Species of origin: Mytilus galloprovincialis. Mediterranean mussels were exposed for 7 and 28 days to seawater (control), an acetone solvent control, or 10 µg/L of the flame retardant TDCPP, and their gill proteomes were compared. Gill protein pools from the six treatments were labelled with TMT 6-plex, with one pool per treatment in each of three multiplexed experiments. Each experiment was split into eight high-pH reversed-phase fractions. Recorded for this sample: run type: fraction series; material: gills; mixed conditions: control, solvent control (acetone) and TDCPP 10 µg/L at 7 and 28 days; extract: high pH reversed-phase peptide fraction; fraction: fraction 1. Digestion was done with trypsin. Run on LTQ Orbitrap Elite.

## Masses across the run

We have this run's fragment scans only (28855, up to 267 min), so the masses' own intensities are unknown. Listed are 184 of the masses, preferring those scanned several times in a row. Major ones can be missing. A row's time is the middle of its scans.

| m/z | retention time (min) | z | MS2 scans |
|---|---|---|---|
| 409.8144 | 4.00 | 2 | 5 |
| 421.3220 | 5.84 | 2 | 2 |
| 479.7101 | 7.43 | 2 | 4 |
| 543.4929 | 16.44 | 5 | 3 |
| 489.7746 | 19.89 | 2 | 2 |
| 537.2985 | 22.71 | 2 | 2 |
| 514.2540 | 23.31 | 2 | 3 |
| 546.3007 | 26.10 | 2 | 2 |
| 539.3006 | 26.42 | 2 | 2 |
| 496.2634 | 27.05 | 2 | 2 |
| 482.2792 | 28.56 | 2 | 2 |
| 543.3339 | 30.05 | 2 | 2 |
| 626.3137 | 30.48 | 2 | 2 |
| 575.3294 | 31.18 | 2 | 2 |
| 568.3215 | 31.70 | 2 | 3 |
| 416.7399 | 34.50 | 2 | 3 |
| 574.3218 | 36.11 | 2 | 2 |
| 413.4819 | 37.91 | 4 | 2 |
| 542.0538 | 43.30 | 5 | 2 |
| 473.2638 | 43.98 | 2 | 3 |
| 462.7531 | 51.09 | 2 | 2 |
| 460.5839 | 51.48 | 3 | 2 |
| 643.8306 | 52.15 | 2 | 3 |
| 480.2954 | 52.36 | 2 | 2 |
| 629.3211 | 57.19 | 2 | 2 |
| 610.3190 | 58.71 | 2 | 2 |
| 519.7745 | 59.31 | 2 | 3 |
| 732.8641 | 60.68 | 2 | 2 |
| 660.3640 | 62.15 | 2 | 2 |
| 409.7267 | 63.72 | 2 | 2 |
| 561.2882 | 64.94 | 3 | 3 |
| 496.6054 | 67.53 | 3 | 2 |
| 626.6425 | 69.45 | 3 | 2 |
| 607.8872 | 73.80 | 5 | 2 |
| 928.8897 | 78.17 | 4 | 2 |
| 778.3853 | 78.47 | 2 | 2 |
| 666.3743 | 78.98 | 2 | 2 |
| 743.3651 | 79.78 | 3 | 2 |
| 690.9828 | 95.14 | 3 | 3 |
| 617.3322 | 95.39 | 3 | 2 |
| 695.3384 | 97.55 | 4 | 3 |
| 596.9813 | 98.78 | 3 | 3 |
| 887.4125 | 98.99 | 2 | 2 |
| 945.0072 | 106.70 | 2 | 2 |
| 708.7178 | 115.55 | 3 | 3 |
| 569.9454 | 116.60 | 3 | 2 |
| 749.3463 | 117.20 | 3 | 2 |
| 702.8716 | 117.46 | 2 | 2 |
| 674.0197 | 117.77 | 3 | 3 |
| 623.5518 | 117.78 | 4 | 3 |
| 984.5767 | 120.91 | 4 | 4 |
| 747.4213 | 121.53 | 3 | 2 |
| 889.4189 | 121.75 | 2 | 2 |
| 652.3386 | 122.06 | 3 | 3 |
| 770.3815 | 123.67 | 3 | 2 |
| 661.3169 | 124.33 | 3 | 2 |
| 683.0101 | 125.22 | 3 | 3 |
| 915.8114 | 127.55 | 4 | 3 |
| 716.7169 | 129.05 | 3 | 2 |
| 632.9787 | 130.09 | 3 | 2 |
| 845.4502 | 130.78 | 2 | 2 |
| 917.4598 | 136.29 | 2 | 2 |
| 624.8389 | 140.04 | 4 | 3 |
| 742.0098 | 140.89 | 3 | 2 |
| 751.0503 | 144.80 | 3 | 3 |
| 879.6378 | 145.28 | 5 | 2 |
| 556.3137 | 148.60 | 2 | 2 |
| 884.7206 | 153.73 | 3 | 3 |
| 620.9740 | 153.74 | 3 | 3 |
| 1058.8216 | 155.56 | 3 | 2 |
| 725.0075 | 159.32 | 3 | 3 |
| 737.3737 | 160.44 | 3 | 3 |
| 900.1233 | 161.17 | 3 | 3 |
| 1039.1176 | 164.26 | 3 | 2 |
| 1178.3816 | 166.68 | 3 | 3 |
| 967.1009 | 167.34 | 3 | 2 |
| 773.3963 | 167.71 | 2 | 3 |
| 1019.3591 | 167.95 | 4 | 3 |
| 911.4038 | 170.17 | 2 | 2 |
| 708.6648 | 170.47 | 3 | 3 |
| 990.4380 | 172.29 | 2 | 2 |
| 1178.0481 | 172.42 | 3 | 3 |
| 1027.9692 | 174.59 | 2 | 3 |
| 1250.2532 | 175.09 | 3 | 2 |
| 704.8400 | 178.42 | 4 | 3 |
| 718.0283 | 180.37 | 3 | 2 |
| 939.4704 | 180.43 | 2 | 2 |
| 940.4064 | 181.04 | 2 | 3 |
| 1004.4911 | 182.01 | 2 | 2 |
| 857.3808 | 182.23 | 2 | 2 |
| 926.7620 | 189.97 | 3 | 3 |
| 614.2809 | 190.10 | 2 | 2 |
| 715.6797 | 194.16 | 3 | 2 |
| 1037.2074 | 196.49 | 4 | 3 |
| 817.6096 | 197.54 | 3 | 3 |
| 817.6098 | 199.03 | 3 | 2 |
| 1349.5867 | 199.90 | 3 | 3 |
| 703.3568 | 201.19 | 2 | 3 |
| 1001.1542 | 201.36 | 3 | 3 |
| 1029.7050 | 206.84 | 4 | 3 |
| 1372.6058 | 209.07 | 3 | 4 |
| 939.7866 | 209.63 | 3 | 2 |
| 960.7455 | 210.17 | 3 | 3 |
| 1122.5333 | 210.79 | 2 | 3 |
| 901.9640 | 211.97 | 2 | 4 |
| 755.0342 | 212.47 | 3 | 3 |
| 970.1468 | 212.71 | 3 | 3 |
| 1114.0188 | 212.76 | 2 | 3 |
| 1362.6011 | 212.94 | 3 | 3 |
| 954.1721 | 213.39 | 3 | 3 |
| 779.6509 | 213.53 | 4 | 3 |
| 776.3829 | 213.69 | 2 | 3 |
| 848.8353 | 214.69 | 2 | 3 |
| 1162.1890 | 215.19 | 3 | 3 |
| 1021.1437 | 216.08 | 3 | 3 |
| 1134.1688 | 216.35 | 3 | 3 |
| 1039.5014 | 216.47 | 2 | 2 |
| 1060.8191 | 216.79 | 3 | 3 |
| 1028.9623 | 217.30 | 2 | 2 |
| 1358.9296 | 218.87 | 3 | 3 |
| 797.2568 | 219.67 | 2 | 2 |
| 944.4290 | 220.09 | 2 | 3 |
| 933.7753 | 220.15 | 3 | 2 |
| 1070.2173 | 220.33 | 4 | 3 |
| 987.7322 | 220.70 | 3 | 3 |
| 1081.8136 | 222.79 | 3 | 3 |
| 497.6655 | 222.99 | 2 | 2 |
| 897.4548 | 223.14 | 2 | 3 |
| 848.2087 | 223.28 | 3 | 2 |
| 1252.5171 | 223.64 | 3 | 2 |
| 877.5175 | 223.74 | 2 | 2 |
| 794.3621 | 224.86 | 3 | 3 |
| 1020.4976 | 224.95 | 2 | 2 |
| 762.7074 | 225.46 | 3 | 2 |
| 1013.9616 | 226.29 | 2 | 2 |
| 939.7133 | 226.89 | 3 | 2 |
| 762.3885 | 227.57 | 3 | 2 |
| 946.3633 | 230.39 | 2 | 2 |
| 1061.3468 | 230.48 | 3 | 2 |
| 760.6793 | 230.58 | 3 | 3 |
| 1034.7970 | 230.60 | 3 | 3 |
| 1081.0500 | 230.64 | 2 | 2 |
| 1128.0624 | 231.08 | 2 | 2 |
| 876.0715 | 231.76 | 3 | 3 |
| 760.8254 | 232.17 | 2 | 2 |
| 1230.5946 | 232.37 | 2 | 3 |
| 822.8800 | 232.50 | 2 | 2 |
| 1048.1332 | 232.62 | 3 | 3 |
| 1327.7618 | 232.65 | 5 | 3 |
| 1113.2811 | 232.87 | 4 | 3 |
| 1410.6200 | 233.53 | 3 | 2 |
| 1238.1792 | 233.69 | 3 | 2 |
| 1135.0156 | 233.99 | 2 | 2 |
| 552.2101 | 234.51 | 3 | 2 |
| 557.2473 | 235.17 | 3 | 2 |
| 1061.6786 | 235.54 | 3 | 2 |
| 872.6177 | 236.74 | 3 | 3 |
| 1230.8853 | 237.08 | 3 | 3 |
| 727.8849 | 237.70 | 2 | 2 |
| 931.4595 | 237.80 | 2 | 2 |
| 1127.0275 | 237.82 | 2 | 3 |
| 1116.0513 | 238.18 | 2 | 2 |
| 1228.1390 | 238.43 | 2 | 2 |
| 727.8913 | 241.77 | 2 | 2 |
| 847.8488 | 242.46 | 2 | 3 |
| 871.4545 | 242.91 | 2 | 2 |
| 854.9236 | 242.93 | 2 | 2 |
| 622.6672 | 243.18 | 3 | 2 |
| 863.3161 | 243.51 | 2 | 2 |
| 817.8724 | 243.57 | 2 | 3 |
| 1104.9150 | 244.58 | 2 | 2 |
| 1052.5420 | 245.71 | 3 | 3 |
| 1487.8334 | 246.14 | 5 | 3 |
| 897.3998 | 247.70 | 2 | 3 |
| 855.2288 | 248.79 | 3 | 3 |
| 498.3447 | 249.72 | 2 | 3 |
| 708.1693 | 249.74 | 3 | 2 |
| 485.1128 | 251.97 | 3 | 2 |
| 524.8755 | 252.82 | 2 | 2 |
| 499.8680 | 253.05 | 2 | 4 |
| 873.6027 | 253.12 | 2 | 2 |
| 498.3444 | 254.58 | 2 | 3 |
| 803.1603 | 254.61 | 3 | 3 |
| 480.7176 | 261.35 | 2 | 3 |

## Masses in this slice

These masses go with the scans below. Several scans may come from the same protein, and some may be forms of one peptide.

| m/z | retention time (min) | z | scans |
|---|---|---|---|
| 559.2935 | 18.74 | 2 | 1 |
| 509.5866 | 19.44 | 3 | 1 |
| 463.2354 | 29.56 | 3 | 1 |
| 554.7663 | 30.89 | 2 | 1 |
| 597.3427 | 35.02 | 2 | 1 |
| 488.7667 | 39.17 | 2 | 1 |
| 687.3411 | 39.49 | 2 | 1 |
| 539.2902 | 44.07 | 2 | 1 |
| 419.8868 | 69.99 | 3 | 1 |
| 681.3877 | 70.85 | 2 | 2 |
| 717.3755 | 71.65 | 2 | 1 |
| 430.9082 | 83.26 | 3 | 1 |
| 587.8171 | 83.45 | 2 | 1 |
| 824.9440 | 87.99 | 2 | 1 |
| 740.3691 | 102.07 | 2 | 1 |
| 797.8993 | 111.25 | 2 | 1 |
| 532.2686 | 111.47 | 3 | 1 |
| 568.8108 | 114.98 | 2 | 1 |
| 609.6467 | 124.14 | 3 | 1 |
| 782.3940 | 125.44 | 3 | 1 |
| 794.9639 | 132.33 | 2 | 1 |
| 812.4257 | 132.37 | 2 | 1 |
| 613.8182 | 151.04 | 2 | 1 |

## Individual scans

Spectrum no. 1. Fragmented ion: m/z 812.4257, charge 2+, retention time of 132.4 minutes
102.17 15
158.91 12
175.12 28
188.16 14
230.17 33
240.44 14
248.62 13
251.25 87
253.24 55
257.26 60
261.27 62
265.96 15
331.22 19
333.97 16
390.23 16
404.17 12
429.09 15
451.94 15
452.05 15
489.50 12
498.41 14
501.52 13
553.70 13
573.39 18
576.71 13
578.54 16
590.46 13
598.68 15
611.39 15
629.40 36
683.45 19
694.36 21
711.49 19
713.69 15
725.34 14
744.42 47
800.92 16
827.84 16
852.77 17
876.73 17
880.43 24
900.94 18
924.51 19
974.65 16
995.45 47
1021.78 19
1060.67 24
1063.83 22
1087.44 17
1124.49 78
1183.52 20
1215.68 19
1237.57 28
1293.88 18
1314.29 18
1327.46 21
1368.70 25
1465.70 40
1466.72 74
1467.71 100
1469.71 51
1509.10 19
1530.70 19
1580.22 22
Marked peaks:
y1	175.12
cleaved tag	230.17
b1	331.22
y5-18	611.39
y5	629.40
b4	694.36
y6	744.42
b6	880.43
b7	995.45
b8	1124.49
b9	1237.57
Candidates, best first: {"[TMT6plex]-TFSEADDEIVLR": "90%"}

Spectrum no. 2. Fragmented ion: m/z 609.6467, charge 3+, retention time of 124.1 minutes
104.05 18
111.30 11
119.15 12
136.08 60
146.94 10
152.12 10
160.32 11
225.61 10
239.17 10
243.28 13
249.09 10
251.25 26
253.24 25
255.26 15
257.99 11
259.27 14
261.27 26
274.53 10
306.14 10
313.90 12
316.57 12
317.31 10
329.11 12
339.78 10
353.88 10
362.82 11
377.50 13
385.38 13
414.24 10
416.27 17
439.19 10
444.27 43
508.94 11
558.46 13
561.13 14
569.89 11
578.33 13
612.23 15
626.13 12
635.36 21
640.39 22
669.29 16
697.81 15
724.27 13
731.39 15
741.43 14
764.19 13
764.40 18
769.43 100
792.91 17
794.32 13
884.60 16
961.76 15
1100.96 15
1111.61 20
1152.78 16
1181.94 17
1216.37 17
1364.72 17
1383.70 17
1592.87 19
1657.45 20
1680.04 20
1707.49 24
Marked peaks:
Imm-M	104.05
Imm-Y	136.08
a2	416.27
b2	444.27
y3	578.33
y4	635.36
b4	640.39
a5	741.43
y5	764.40
b5	769.43
Candidates, best first: {"[TMT6plex]-DVPVEYMEGDSK[TMT6plex]": "99%"}

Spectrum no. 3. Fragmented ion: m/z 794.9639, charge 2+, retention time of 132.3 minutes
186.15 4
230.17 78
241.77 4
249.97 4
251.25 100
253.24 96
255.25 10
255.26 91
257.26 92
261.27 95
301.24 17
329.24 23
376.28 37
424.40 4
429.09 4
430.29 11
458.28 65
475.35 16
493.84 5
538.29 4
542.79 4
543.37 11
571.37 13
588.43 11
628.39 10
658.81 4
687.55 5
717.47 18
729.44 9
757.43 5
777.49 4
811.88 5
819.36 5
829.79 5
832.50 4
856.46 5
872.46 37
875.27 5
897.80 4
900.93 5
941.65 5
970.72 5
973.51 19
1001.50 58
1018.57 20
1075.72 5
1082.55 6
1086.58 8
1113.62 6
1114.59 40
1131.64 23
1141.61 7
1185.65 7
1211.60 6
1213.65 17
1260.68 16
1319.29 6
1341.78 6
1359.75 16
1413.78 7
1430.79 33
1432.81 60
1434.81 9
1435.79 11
Marked peaks:
cleaved tag	230.17
a1	301.24
b1	329.24
y1	376.28
a2	430.29
b2	458.28
y2	475.35
a3	543.37
b3	571.37
y3	588.43
b4	628.39
y4	717.47
a5	729.44
b5	757.43
y5	832.50
b6	872.46
a7	973.51
b7	1001.50
y7	1018.57
b8	1114.59
y8	1131.64
b9	1213.65
y9	1260.68
Candidates, best first: {"[TMT6plex]-VEIGEDELVK[TMT6plex]": "99%"}

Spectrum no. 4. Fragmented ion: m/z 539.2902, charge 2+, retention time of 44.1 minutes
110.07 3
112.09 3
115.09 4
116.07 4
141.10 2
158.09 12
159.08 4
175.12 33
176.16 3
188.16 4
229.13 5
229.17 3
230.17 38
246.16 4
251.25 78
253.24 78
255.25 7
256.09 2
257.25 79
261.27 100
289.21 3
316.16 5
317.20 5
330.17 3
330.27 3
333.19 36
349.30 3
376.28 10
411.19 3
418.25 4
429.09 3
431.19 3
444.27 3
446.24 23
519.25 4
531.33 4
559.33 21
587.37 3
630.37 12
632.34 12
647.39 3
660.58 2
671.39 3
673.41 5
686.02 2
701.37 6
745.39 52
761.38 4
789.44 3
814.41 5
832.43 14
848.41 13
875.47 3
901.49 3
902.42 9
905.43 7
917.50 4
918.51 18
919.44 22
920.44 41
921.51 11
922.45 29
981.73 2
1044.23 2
Marked peaks:
Imm-R-17	112.09
y1-17	158.09
y1	175.12
y2-17	229.13
cleaved tag	230.17
y2	246.16
a1	289.21
y3-17	316.16
b1	317.20
y3	333.19
a2	418.25
y4-17	431.19
b2	446.24
y5	519.25
a3	531.33
b3	559.33
b4	630.37
y6	632.34
b5	745.39
y7	761.38
b6-18	814.41
b6	832.43
Candidates, best first: {"[TMT6plex]-SELADSAR": "99%"}

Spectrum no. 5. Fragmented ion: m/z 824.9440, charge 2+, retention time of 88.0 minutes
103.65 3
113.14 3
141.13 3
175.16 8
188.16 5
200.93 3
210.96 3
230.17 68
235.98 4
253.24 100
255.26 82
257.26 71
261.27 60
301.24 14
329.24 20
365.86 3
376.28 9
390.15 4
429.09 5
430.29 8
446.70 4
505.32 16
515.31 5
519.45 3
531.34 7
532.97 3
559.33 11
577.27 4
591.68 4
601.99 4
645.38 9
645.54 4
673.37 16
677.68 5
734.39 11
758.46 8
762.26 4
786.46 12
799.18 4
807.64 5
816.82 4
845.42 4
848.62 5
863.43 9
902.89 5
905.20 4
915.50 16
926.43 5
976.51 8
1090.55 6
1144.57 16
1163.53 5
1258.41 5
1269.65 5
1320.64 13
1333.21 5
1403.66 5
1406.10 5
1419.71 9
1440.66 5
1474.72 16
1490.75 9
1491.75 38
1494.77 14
Marked peaks:
cleaved tag	230.17
a1	301.24
b1	329.24
y1	376.28
b2	430.29
y2	505.32
a3	531.34
b3	559.33
a4	645.38
b4	673.37
y4	734.39
a5	758.46
b5	786.46
y5-18	845.42
y5	863.43
b6	915.50
y6	976.51
y7	1090.55
b8	1144.57
y9	1320.64
Candidates, best first: {"[TMT6plex]-VTENLENDEK[TMT6plex]": "99%"}

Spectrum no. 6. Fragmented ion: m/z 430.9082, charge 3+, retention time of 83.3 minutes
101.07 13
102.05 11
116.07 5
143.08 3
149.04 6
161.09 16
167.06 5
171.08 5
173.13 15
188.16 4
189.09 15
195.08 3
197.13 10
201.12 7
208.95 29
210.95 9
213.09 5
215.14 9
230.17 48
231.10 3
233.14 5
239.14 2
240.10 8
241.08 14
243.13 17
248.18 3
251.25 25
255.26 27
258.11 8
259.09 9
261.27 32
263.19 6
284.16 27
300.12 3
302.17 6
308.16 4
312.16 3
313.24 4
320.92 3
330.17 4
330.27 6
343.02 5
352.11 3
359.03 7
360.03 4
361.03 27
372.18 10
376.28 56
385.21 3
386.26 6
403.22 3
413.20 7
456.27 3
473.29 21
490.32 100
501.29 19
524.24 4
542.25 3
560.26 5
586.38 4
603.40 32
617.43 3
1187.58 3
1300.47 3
Marked peaks:
Imm-Q	101.07
Imm-E	102.05
a2	161.09
b2-18	171.08
b2	189.09
cleaved tag	230.17
b3-18	284.16
b3	302.17
SLE-18 internal	312.16
SLE internal	330.17
LEE internal	372.18
y1	376.28
b4-18	413.20
y2-17	473.29
y2	490.32
b5-18	542.25
b5	560.26
y3-17	586.38
y3	603.40
Candidates, best first: {"TSLEEQLNK[TMT6plex]": "99%"}

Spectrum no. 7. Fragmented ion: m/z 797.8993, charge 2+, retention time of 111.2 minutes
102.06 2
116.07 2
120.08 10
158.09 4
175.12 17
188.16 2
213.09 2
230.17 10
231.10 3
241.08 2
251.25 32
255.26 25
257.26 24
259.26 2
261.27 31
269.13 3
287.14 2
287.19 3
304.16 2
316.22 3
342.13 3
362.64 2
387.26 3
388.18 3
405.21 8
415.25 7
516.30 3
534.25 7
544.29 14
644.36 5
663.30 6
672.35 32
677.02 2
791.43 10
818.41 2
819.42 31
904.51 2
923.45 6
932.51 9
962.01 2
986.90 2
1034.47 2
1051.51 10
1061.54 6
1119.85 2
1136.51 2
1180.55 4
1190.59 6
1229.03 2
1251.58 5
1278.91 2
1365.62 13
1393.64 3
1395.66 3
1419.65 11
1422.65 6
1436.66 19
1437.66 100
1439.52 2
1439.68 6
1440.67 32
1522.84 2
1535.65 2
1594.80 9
Marked peaks:
Imm-E	102.06
Imm-F	120.08
y1-17	158.09
y1	175.12
cleaved tag	230.17
y2-17	287.14
b1	287.19
y2	304.16
a2	316.22
a3	387.26
y3-17	388.18
y3	405.21
b3	415.25
a4	516.30
y4	534.25
b4	544.29
a5	644.36
y5	663.30
b5	672.35
a6	791.43
b6	819.42
a7	904.51
y7	923.45
b7	932.51
y8-17	1034.47
y8	1051.51
b8	1061.54
y9	1180.55
b9	1190.59
y10	1251.58
precursor	1594.80
Candidates, best first: {"[TMT6plex]-GGAEQFIEETER": "99%"}

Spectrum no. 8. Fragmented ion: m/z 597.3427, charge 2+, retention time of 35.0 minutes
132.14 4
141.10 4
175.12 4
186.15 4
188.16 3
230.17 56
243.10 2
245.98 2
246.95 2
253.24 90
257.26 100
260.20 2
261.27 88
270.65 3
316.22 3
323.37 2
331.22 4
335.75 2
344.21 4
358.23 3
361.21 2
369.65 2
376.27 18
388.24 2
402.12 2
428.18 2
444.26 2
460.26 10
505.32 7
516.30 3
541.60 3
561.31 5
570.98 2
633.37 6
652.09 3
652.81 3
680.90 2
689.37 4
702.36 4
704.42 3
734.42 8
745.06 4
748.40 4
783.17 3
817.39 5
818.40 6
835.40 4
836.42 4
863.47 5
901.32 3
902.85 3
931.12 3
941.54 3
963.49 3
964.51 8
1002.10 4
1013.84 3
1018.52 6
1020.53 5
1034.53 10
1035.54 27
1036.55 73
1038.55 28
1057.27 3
Marked peaks:
cleaved tag	230.17
b1	331.22
y1	376.27
b2	460.26
y2	505.32
b3	561.31
y4	633.37
b5	689.37
y5	734.42
b6	818.40
y6	863.47
Candidates, best first: {"[TMT6plex]-TETAGEK[TMT6plex]": "90%"}

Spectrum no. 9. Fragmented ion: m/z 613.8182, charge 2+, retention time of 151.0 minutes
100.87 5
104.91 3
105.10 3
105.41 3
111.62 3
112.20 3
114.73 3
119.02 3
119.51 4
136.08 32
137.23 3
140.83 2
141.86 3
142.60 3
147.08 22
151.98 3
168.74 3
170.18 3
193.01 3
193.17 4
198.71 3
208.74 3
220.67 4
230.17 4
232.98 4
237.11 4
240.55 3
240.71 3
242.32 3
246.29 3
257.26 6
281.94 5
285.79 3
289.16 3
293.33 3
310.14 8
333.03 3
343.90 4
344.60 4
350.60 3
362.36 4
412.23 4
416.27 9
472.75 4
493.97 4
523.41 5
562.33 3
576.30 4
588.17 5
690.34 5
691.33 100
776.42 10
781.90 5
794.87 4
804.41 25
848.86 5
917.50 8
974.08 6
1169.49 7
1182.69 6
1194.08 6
Marked peaks:
Imm-Y	136.08
y1	147.08
cleaved tag	230.17
y2	310.14
b2	416.27
b3	576.30
b4	691.33
a5	776.42
b5	804.41
b6	917.50
Candidates, best first: {"[TMT6plex]-SVC[Carbamidomethyl]DILYQ": "98%"}

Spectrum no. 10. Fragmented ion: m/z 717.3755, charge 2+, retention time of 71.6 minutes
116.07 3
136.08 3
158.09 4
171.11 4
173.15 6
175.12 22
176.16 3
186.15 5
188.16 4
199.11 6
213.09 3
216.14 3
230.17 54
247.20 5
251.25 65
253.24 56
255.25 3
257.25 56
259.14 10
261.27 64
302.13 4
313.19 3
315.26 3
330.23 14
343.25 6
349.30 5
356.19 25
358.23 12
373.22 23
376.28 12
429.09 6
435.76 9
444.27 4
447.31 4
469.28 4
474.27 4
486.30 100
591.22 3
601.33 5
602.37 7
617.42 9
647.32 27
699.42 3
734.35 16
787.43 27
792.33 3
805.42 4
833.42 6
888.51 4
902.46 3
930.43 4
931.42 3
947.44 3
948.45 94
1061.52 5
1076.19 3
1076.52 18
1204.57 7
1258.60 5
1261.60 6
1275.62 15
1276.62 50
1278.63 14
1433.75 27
Marked peaks:
y1-17	158.09
PT-28 internal	171.11
y1	175.12
PT internal	199.11
cleaved tag	230.17
y2-17	259.14
DSV internal	302.13
a1	330.23
y3-17	356.19
b1	358.23
y3	373.22
y4-17	469.28
y4	486.30
y5	601.33
b4	647.32
b5	734.35
y7	787.43
a6	805.42
b6	833.42
y8	902.46
b7-18	930.43
b7-17	931.42
b7	948.45
b8	1061.52
y10	1076.52
precursor	1433.75
Candidates, best first: {"[TMT6plex]-QSSDSVDIPTR": "99%"}

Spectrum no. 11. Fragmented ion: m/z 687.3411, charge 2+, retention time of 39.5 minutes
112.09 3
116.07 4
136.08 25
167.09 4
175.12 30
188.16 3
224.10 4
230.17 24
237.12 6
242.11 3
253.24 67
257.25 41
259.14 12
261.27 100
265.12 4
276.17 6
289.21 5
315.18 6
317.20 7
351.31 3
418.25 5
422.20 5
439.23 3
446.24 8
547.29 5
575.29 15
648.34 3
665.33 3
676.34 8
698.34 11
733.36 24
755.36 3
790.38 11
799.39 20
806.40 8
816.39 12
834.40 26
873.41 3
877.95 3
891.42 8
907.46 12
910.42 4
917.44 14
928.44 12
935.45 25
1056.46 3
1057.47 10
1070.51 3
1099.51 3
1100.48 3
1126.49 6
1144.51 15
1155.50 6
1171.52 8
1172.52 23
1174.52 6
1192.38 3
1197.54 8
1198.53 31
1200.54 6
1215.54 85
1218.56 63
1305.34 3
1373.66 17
Marked peaks:
Imm-R-17	112.09
Imm-Y	136.08
y1	175.12
cleaved tag	230.17
y2-17	259.14
y2	276.17
a1	289.21
b1	317.20
a2	418.25
y3-17	422.20
y3	439.23
b2	446.24
a3	547.29
b3	575.29
a4	648.34
b4	676.34
y6	698.34
b5	733.36
y7	799.39
a6	806.40
b6-18	816.39
b6	834.40
a7	907.46
y8-18	910.42
b7-18	917.44
y8	928.44
b7	935.45
y9	1057.47
precursor	1373.66
Candidates, best first: {"[TMT6plex]-SEETGTTYTR": "99%"}

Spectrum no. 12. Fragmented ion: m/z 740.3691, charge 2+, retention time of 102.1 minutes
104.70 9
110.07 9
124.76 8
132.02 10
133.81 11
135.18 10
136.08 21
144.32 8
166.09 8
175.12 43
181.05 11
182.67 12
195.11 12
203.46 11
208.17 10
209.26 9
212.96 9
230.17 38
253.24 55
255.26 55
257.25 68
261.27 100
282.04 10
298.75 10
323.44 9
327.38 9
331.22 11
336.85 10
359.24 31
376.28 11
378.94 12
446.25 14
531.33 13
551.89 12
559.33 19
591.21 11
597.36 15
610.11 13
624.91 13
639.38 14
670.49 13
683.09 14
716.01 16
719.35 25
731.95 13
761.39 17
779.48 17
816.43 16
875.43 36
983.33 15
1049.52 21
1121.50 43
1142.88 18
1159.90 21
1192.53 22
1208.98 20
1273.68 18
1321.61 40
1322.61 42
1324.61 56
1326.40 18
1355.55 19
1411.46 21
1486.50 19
Marked peaks:
y1	175.12
cleaved tag	230.17
a1	331.22
y3	359.24
b2	446.25
a3	531.33
b3	559.33
y6	719.35
b5	761.39
b6	875.43
b8	1121.50
b9	1192.53
Candidates, best first: {"[TMT6plex]-ESLSDNMDAIR": "75%"}

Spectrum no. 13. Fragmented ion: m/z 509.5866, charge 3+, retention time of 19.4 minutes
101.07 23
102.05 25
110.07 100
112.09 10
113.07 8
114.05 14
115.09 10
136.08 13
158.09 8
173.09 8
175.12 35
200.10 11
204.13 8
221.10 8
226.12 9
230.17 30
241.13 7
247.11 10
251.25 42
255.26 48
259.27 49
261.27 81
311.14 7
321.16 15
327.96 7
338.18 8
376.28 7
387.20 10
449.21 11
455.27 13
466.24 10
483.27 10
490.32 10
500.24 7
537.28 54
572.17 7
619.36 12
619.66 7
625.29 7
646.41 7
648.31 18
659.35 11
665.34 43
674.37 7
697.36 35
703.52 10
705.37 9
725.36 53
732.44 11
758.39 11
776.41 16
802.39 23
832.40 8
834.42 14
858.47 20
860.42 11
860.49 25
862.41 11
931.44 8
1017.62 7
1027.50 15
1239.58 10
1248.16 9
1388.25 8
Marked peaks:
Imm-Q	101.07
Imm-E	102.05
Imm-H	110.07
Imm-R-17	112.09
b1	114.05
Imm-Y	136.08
y1-17	158.09
y1	175.12
y2-17	321.16
y2	338.18
ETR internal	387.20
y3-17	449.21
y3	466.24
TRPQ internal	483.27
b4	500.24
y4	537.28
y5-17	648.31
y5	665.34
a6	697.36
b6	725.36
y6	802.39
a7	834.42
b7	862.41
y8	1027.50
Candidates, best first: {"[Acetyl]-AETRPQHQAQYR": "99%"}

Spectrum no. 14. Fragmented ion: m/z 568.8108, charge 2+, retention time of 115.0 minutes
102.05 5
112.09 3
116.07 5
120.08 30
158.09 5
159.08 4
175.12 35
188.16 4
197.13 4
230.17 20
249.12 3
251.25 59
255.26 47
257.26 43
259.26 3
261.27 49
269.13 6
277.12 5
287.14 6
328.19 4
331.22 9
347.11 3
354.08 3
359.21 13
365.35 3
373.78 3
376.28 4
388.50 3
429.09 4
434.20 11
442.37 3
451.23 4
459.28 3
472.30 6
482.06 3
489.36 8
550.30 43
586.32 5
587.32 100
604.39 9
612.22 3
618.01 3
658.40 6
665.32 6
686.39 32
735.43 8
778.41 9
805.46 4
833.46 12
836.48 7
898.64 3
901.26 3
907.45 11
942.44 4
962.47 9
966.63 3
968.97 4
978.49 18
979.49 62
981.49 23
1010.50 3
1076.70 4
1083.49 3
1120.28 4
Marked peaks:
Imm-E	102.05
Imm-R-17	112.09
Imm-F	120.08
y1-17	158.09
y1	175.12
cleaved tag	230.17
y2-17	287.14
IDV internal	328.19
a1	331.22
b1	359.21
y3-17	434.20
y3	451.23
b2	472.30
y4	550.30
b3	587.32
a4	658.40
y5	665.32
b4	686.39
y6	778.41
a5	805.46
b5	833.46
Candidates, best first: {"[TMT6plex]-EIDVFER": "99%"}

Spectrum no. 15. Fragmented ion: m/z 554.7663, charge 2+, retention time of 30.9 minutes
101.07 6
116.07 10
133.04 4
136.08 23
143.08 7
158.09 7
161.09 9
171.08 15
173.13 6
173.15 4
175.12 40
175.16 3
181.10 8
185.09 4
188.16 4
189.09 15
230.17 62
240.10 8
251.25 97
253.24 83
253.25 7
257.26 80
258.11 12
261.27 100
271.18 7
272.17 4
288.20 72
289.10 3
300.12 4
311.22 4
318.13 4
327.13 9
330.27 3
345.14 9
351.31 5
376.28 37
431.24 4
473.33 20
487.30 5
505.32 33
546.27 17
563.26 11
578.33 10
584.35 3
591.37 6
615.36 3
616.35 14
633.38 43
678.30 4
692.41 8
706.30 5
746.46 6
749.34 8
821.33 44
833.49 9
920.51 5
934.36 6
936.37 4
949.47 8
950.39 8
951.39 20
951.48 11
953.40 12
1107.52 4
Marked peaks:
Imm-C(cam)	133.04
y1-17	158.09
y1	175.12
cleaved tag	230.17
y2-17	271.18
y2	288.20
b2	431.24
b3	546.27
y4	563.26
b4	706.30
b5	821.33
Candidates, best first: {"[TMT6plex]-SNDC[Carbamidomethyl]DIR": "98%"}

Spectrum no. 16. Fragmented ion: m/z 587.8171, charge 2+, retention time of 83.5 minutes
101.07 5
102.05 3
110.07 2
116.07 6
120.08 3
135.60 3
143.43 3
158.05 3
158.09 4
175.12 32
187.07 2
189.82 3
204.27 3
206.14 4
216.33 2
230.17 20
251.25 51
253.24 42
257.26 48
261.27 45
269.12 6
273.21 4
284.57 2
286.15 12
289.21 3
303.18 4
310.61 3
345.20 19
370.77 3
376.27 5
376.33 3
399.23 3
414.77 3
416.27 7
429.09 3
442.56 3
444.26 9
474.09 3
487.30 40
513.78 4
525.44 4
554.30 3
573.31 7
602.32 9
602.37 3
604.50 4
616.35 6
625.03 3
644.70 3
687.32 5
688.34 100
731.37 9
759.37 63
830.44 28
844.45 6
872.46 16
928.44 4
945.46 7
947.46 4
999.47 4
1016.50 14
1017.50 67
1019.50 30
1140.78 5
Marked peaks:
Imm-Q	101.07
Imm-E	102.05
y1-17	158.09
y1	175.12
DA internal	187.07
cleaved tag	230.17
y2-17	286.15
y2	303.18
b1	345.20
y3-17	399.23
b2	444.26
y4	487.30
b3	573.31
y5	602.32
b4	688.34
y6	731.37
b5	759.37
y7	830.44
b6	872.46
Candidates, best first: {"[TMT6plex]-DVEDALQR": "99%"}

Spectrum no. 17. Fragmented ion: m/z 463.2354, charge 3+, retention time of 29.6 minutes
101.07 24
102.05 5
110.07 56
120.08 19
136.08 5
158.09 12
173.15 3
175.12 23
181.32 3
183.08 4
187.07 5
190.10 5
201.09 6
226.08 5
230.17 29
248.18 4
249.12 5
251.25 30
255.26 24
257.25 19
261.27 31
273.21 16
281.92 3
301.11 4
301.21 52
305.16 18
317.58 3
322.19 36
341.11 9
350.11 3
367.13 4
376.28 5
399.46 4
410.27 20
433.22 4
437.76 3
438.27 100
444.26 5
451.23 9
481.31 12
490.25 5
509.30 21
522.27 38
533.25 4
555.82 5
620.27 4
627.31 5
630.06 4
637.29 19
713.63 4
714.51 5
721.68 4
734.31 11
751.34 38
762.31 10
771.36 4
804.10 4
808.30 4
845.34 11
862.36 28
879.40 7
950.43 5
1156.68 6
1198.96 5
Marked peaks:
Imm-Q	101.07
Imm-E	102.05
Imm-H	110.07
Imm-F	120.08
y1-17	158.09
y1	175.12
AE-18 internal	183.08
DA internal	187.07
AE internal	201.09
cleaved tag	230.17
a1	273.21
NDA internal	301.11
b1	301.21
y2-17	305.16
y2	322.19
a2	410.27
y3-18	433.22
b2	438.27
y3	451.23
a3	481.31
b3	509.30
y4	522.27
y5-17	620.27
y5	637.29
y6-17	734.31
y6	751.34
y7-17	862.36
y7	879.40
y8	950.43
Candidates, best first: {"[TMT6plex]-AHAQNDAEFR": "99%"}

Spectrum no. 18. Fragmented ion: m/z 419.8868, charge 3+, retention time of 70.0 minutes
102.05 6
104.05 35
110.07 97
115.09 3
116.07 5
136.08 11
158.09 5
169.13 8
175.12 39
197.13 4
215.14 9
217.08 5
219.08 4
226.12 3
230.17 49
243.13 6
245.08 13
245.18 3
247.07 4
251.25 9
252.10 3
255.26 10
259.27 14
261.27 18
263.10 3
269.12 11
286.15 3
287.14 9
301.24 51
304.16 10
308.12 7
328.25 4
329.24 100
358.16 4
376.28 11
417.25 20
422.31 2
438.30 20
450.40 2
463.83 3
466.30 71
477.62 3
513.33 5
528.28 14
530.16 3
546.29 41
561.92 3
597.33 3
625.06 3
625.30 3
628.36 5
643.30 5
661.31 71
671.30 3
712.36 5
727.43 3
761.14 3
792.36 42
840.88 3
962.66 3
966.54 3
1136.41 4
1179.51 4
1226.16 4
Marked peaks:
Imm-E	102.05
Imm-M	104.05
Imm-H	110.07
y1-17	158.09
y1	175.12
EL-28 internal	215.14
N[Deamidated]E-28 internal	217.08
MN[Deamidated]-28 internal	219.08
cleaved tag	230.17
EL internal	243.13
N[Deamidated]E internal	245.08
MN[Deamidated] internal	247.07
y2-18	286.15
y2-17	287.14
a1	301.24
y2	304.16
b1	329.24
N[Deamidated]EL internal	358.16
y3	417.25
a2	438.30
b2	466.30
y4-18	528.28
y4	546.29
b3	597.33
y5-18	643.30
y5	661.31
b4	712.36
y6	792.36
Candidates, best first: {"[TMT6plex]-VHMN[Deamidated]ELER": "99%"}

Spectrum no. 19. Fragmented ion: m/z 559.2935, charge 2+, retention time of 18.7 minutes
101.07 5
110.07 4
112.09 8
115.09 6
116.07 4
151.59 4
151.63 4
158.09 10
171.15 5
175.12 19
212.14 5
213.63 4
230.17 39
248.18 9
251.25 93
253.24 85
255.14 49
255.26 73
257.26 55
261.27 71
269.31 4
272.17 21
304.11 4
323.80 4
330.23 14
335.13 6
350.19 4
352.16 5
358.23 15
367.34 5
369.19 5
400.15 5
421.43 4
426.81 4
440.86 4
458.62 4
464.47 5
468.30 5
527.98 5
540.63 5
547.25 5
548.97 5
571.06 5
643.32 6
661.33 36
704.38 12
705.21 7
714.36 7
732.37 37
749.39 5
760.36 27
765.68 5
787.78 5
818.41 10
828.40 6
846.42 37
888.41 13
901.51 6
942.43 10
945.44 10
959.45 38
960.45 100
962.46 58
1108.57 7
Marked peaks:
Imm-Q	101.07
Imm-R-17	112.09
y1-17	158.09
y1	175.12
cleaved tag	230.17
y2-17	255.14
y2	272.17
SDT internal	304.11
a1	330.23
b1	358.23
y3-17	369.19
b4-18	643.32
b4	661.33
a5	704.38
b5-18	714.36
b5	732.37
y7	760.36
a6	818.41
b6-18	828.40
b6	846.42
Candidates, best first: {"[TMT6plex]-QSDTANPR": "95%"}

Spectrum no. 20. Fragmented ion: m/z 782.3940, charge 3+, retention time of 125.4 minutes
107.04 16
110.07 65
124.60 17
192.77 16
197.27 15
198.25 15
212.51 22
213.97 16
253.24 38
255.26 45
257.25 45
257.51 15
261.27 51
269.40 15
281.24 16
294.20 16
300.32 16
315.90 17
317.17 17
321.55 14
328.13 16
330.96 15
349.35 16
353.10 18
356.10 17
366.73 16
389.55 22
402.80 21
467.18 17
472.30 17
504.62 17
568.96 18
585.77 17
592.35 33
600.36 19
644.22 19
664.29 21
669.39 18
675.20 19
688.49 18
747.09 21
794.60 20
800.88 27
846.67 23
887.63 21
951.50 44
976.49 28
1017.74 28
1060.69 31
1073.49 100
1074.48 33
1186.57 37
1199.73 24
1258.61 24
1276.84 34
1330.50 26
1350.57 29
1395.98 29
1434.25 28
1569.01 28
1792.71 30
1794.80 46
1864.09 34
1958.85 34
Marked peaks:
Imm-H	110.07
b2	472.30
y3	592.35
b3	600.36
y6	951.50
b7	1073.49
b8	1186.57
Candidates, best first: {"[TMT6plex]-LEQENDDLAHEMVESK[TMT6plex]": "40%"}

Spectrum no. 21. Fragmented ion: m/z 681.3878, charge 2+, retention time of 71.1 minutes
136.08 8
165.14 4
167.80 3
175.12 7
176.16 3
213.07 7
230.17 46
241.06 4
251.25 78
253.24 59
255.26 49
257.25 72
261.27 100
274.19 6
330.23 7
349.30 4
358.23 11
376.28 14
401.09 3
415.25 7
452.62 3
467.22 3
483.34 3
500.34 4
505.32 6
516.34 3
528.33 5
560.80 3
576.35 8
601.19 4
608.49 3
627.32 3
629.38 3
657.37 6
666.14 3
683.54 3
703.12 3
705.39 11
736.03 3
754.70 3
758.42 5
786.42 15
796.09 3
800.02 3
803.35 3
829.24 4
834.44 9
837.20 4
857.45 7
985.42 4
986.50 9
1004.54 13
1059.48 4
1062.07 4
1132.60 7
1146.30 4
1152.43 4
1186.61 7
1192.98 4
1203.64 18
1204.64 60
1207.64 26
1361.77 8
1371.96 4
Marked peaks:
cleaved tag	230.17
a1	330.23
b1	358.23
y1	376.28
b2	415.25
a3	500.34
y2	505.32
b3	528.33
y3	576.35
a4	629.38
b4	657.37
y4	705.39
a5	758.42
b5	786.42
y5	834.44
b6	857.45
b7	986.50
y7	1004.54
precursor	1361.77
Candidates, best first: {"[TMT6plex]-QGLEEAEK[TMT6plex]": "99%"}

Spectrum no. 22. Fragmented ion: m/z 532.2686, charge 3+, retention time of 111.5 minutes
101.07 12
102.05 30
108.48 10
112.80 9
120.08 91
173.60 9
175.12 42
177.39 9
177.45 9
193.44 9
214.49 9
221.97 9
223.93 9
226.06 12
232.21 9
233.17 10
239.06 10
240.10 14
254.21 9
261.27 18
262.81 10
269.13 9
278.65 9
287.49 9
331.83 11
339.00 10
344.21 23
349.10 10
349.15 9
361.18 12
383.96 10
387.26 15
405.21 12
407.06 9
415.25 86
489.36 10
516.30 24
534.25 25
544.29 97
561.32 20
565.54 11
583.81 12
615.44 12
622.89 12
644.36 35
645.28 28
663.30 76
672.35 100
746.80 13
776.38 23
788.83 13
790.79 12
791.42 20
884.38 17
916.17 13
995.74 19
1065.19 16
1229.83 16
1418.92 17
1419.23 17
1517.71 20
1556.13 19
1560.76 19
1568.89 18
The same neutral mass as scan 7, in a different charge state and at about the same time. Shared peaks include that scan's b3, b4, b5, y1, y3, y4 and y5.
Marked peaks:
Imm-Q	101.07
Imm-E	102.05
Imm-F	120.08
y1	175.12
b2	344.21
a3	387.26
y3	405.21
b3	415.25
a4	516.30
y4	534.25
b4	544.29
a5	644.36
y5-18	645.28
y5	663.30
b5	672.35
y6	776.38
Candidates, best first: {"[TMT6plex]-GGAEQFIEETER": "99%"}

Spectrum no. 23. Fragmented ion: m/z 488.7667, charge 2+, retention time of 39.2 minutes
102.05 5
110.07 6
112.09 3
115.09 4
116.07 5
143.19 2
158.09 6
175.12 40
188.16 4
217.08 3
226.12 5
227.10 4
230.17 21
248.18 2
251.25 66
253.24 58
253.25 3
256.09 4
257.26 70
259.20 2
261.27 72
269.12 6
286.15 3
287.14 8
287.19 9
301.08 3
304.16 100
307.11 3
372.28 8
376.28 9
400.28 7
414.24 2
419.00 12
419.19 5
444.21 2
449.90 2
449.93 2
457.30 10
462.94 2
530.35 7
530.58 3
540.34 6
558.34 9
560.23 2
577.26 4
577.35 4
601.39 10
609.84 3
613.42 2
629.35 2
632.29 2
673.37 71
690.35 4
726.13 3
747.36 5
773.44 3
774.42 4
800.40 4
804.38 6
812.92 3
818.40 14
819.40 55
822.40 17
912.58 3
Marked peaks:
Imm-E	102.05
Imm-R-17	112.09
y1-17	158.09
y1	175.12
cleaved tag	230.17
a1	259.20
y2-18	286.15
y2-17	287.14
b1	287.19
y2	304.16
a2	372.28
b2	400.28
y3	419.19
b3	457.30
a4	530.35
b4-18	540.34
b4	558.34
y5-17	560.23
y5	577.26
b5	673.37
y6	690.35
Candidates, best first: {"[TMT6plex]-GLGTDER": "99%"}

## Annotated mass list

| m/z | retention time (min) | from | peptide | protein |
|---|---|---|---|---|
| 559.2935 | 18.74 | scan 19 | [TMT6plex]-QSDTANPR | Centrosome and spindle pole-associated protein 1 (A0A8B6C2U8) |
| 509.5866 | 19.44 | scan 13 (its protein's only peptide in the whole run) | [Acetyl]-AETRPQHQAQYR | Oxysterol-binding protein 1 (A0A8B6BTZ1) (rests on one peptide) |
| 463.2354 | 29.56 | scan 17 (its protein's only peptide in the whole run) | [TMT6plex]-AHAQNDAEFR | GH29D-like beta-sandwich domain-containing protein (A0A8B6BV77) (rests on one peptide) |
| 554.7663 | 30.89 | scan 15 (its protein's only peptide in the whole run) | [TMT6plex]-SNDC[Carbamidomethyl]DIR | Antigen KI-67 (A0A8B6CXX8) (rests on one peptide) |
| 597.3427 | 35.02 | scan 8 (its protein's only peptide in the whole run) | [TMT6plex]-TETAGEK[TMT6plex] | U3 small nucleolar RNA-associated protein 14 (A0A8B6H1C1) (rests on one peptide) |
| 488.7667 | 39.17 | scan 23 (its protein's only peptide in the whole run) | [TMT6plex]-GLGTDER | Annexin (A0A8B6HK48) (rests on one peptide) |
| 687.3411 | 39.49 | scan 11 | [TMT6plex]-SEETGTTYTR | Uncharacterized protein (A0A8B6D8W8) |
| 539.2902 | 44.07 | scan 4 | [TMT6plex]-SELADSAR | Transglutaminase 1 (A0A8B6DTN3) |
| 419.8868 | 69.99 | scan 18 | [TMT6plex]-VHMN[Deamidated]ELER | Actinin alpha (A0A8B6H3U1) |
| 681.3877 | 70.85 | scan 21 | [TMT6plex]-QGLEEAEK[TMT6plex] | Actinin alpha (A0A8B6H3U1) |
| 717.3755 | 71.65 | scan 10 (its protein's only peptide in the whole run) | [TMT6plex]-QSSDSVDIPTR | F-box protein 20 (A0A8B6FMQ7) (rests on one peptide) |
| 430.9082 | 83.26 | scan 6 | TSLEEQLNK[TMT6plex] | Actinin alpha (A0A8B6H3U1) |
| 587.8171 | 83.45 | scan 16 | [TMT6plex]-DVEDALQR | Spectrin beta (A0A8B6F9T9) |
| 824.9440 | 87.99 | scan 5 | [TMT6plex]-VTENLENDEK[TMT6plex] | 14-3-3 protein epsilon (A0A8B6CCD5) |
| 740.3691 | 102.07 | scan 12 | [TMT6plex]-ESLSDNMDAIR (uncertain) | Spectrin beta (A0A8B6F9T9), if the peptide is right |
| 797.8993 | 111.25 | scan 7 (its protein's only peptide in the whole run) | [TMT6plex]-GGAEQFIEETER | T-complex protein 1 subunit eta (A0A8B6BET1) (rests on one peptide) |
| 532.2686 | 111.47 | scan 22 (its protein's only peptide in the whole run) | [TMT6plex]-GGAEQFIEETER | T-complex protein 1 subunit eta (A0A8B6BET1) (rests on one peptide) |
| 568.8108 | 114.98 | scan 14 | [TMT6plex]-EIDVFER | Centrosome and spindle pole-associated protein 1 (A0A8B6C2U8) |
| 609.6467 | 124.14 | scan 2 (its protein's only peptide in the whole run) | [TMT6plex]-DVPVEYMEGDSK[TMT6plex] | Protein TBATA (A0A8B6BVV3) (rests on one peptide) |
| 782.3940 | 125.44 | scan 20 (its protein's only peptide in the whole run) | [TMT6plex]-LEQENDDLAHEMVESK[TMT6plex] (only a guess) | Rab GTPase-activating protein 1 (A0A8B6G0U1), if the peptide is right (rests on one peptide) |
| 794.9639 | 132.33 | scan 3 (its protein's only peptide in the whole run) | [TMT6plex]-VEIGEDELVK[TMT6plex] | UV excision repair protein RAD23 (A0A8B6GTQ2) (rests on one peptide) |
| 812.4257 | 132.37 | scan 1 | [TMT6plex]-TFSEADDEIVLR | Transglutaminase 1 (A0A8B6DTN3) |
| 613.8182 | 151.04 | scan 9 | [TMT6plex]-SVC[Carbamidomethyl]DILYQ | Microtubule-associated protein RP/EB family member 1 (A0A8B6D1I6) |

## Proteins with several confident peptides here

- Scans 1 and 4: 2 peptides of Transglutaminase 1 (MGAL_10B077391, A0A8B6DTN3). These scans cover residues 129-140 and 286-293 of its 310 residues.
- Scans 6, 18 and 21: 3 peptides of Actinin alpha (MGAL_10B074205, A0A8B6H3U1). These scans cover residues 305-312, 471-479 and 492-499 of its 701 residues.
- Scans 14 and 19: 2 peptides of Centrosome and spindle pole-associated protein 1 (MGAL_10B019542, A0A8B6C2U8). These scans cover residues 1463-1469 and 1481-1488 of its 1680 residues.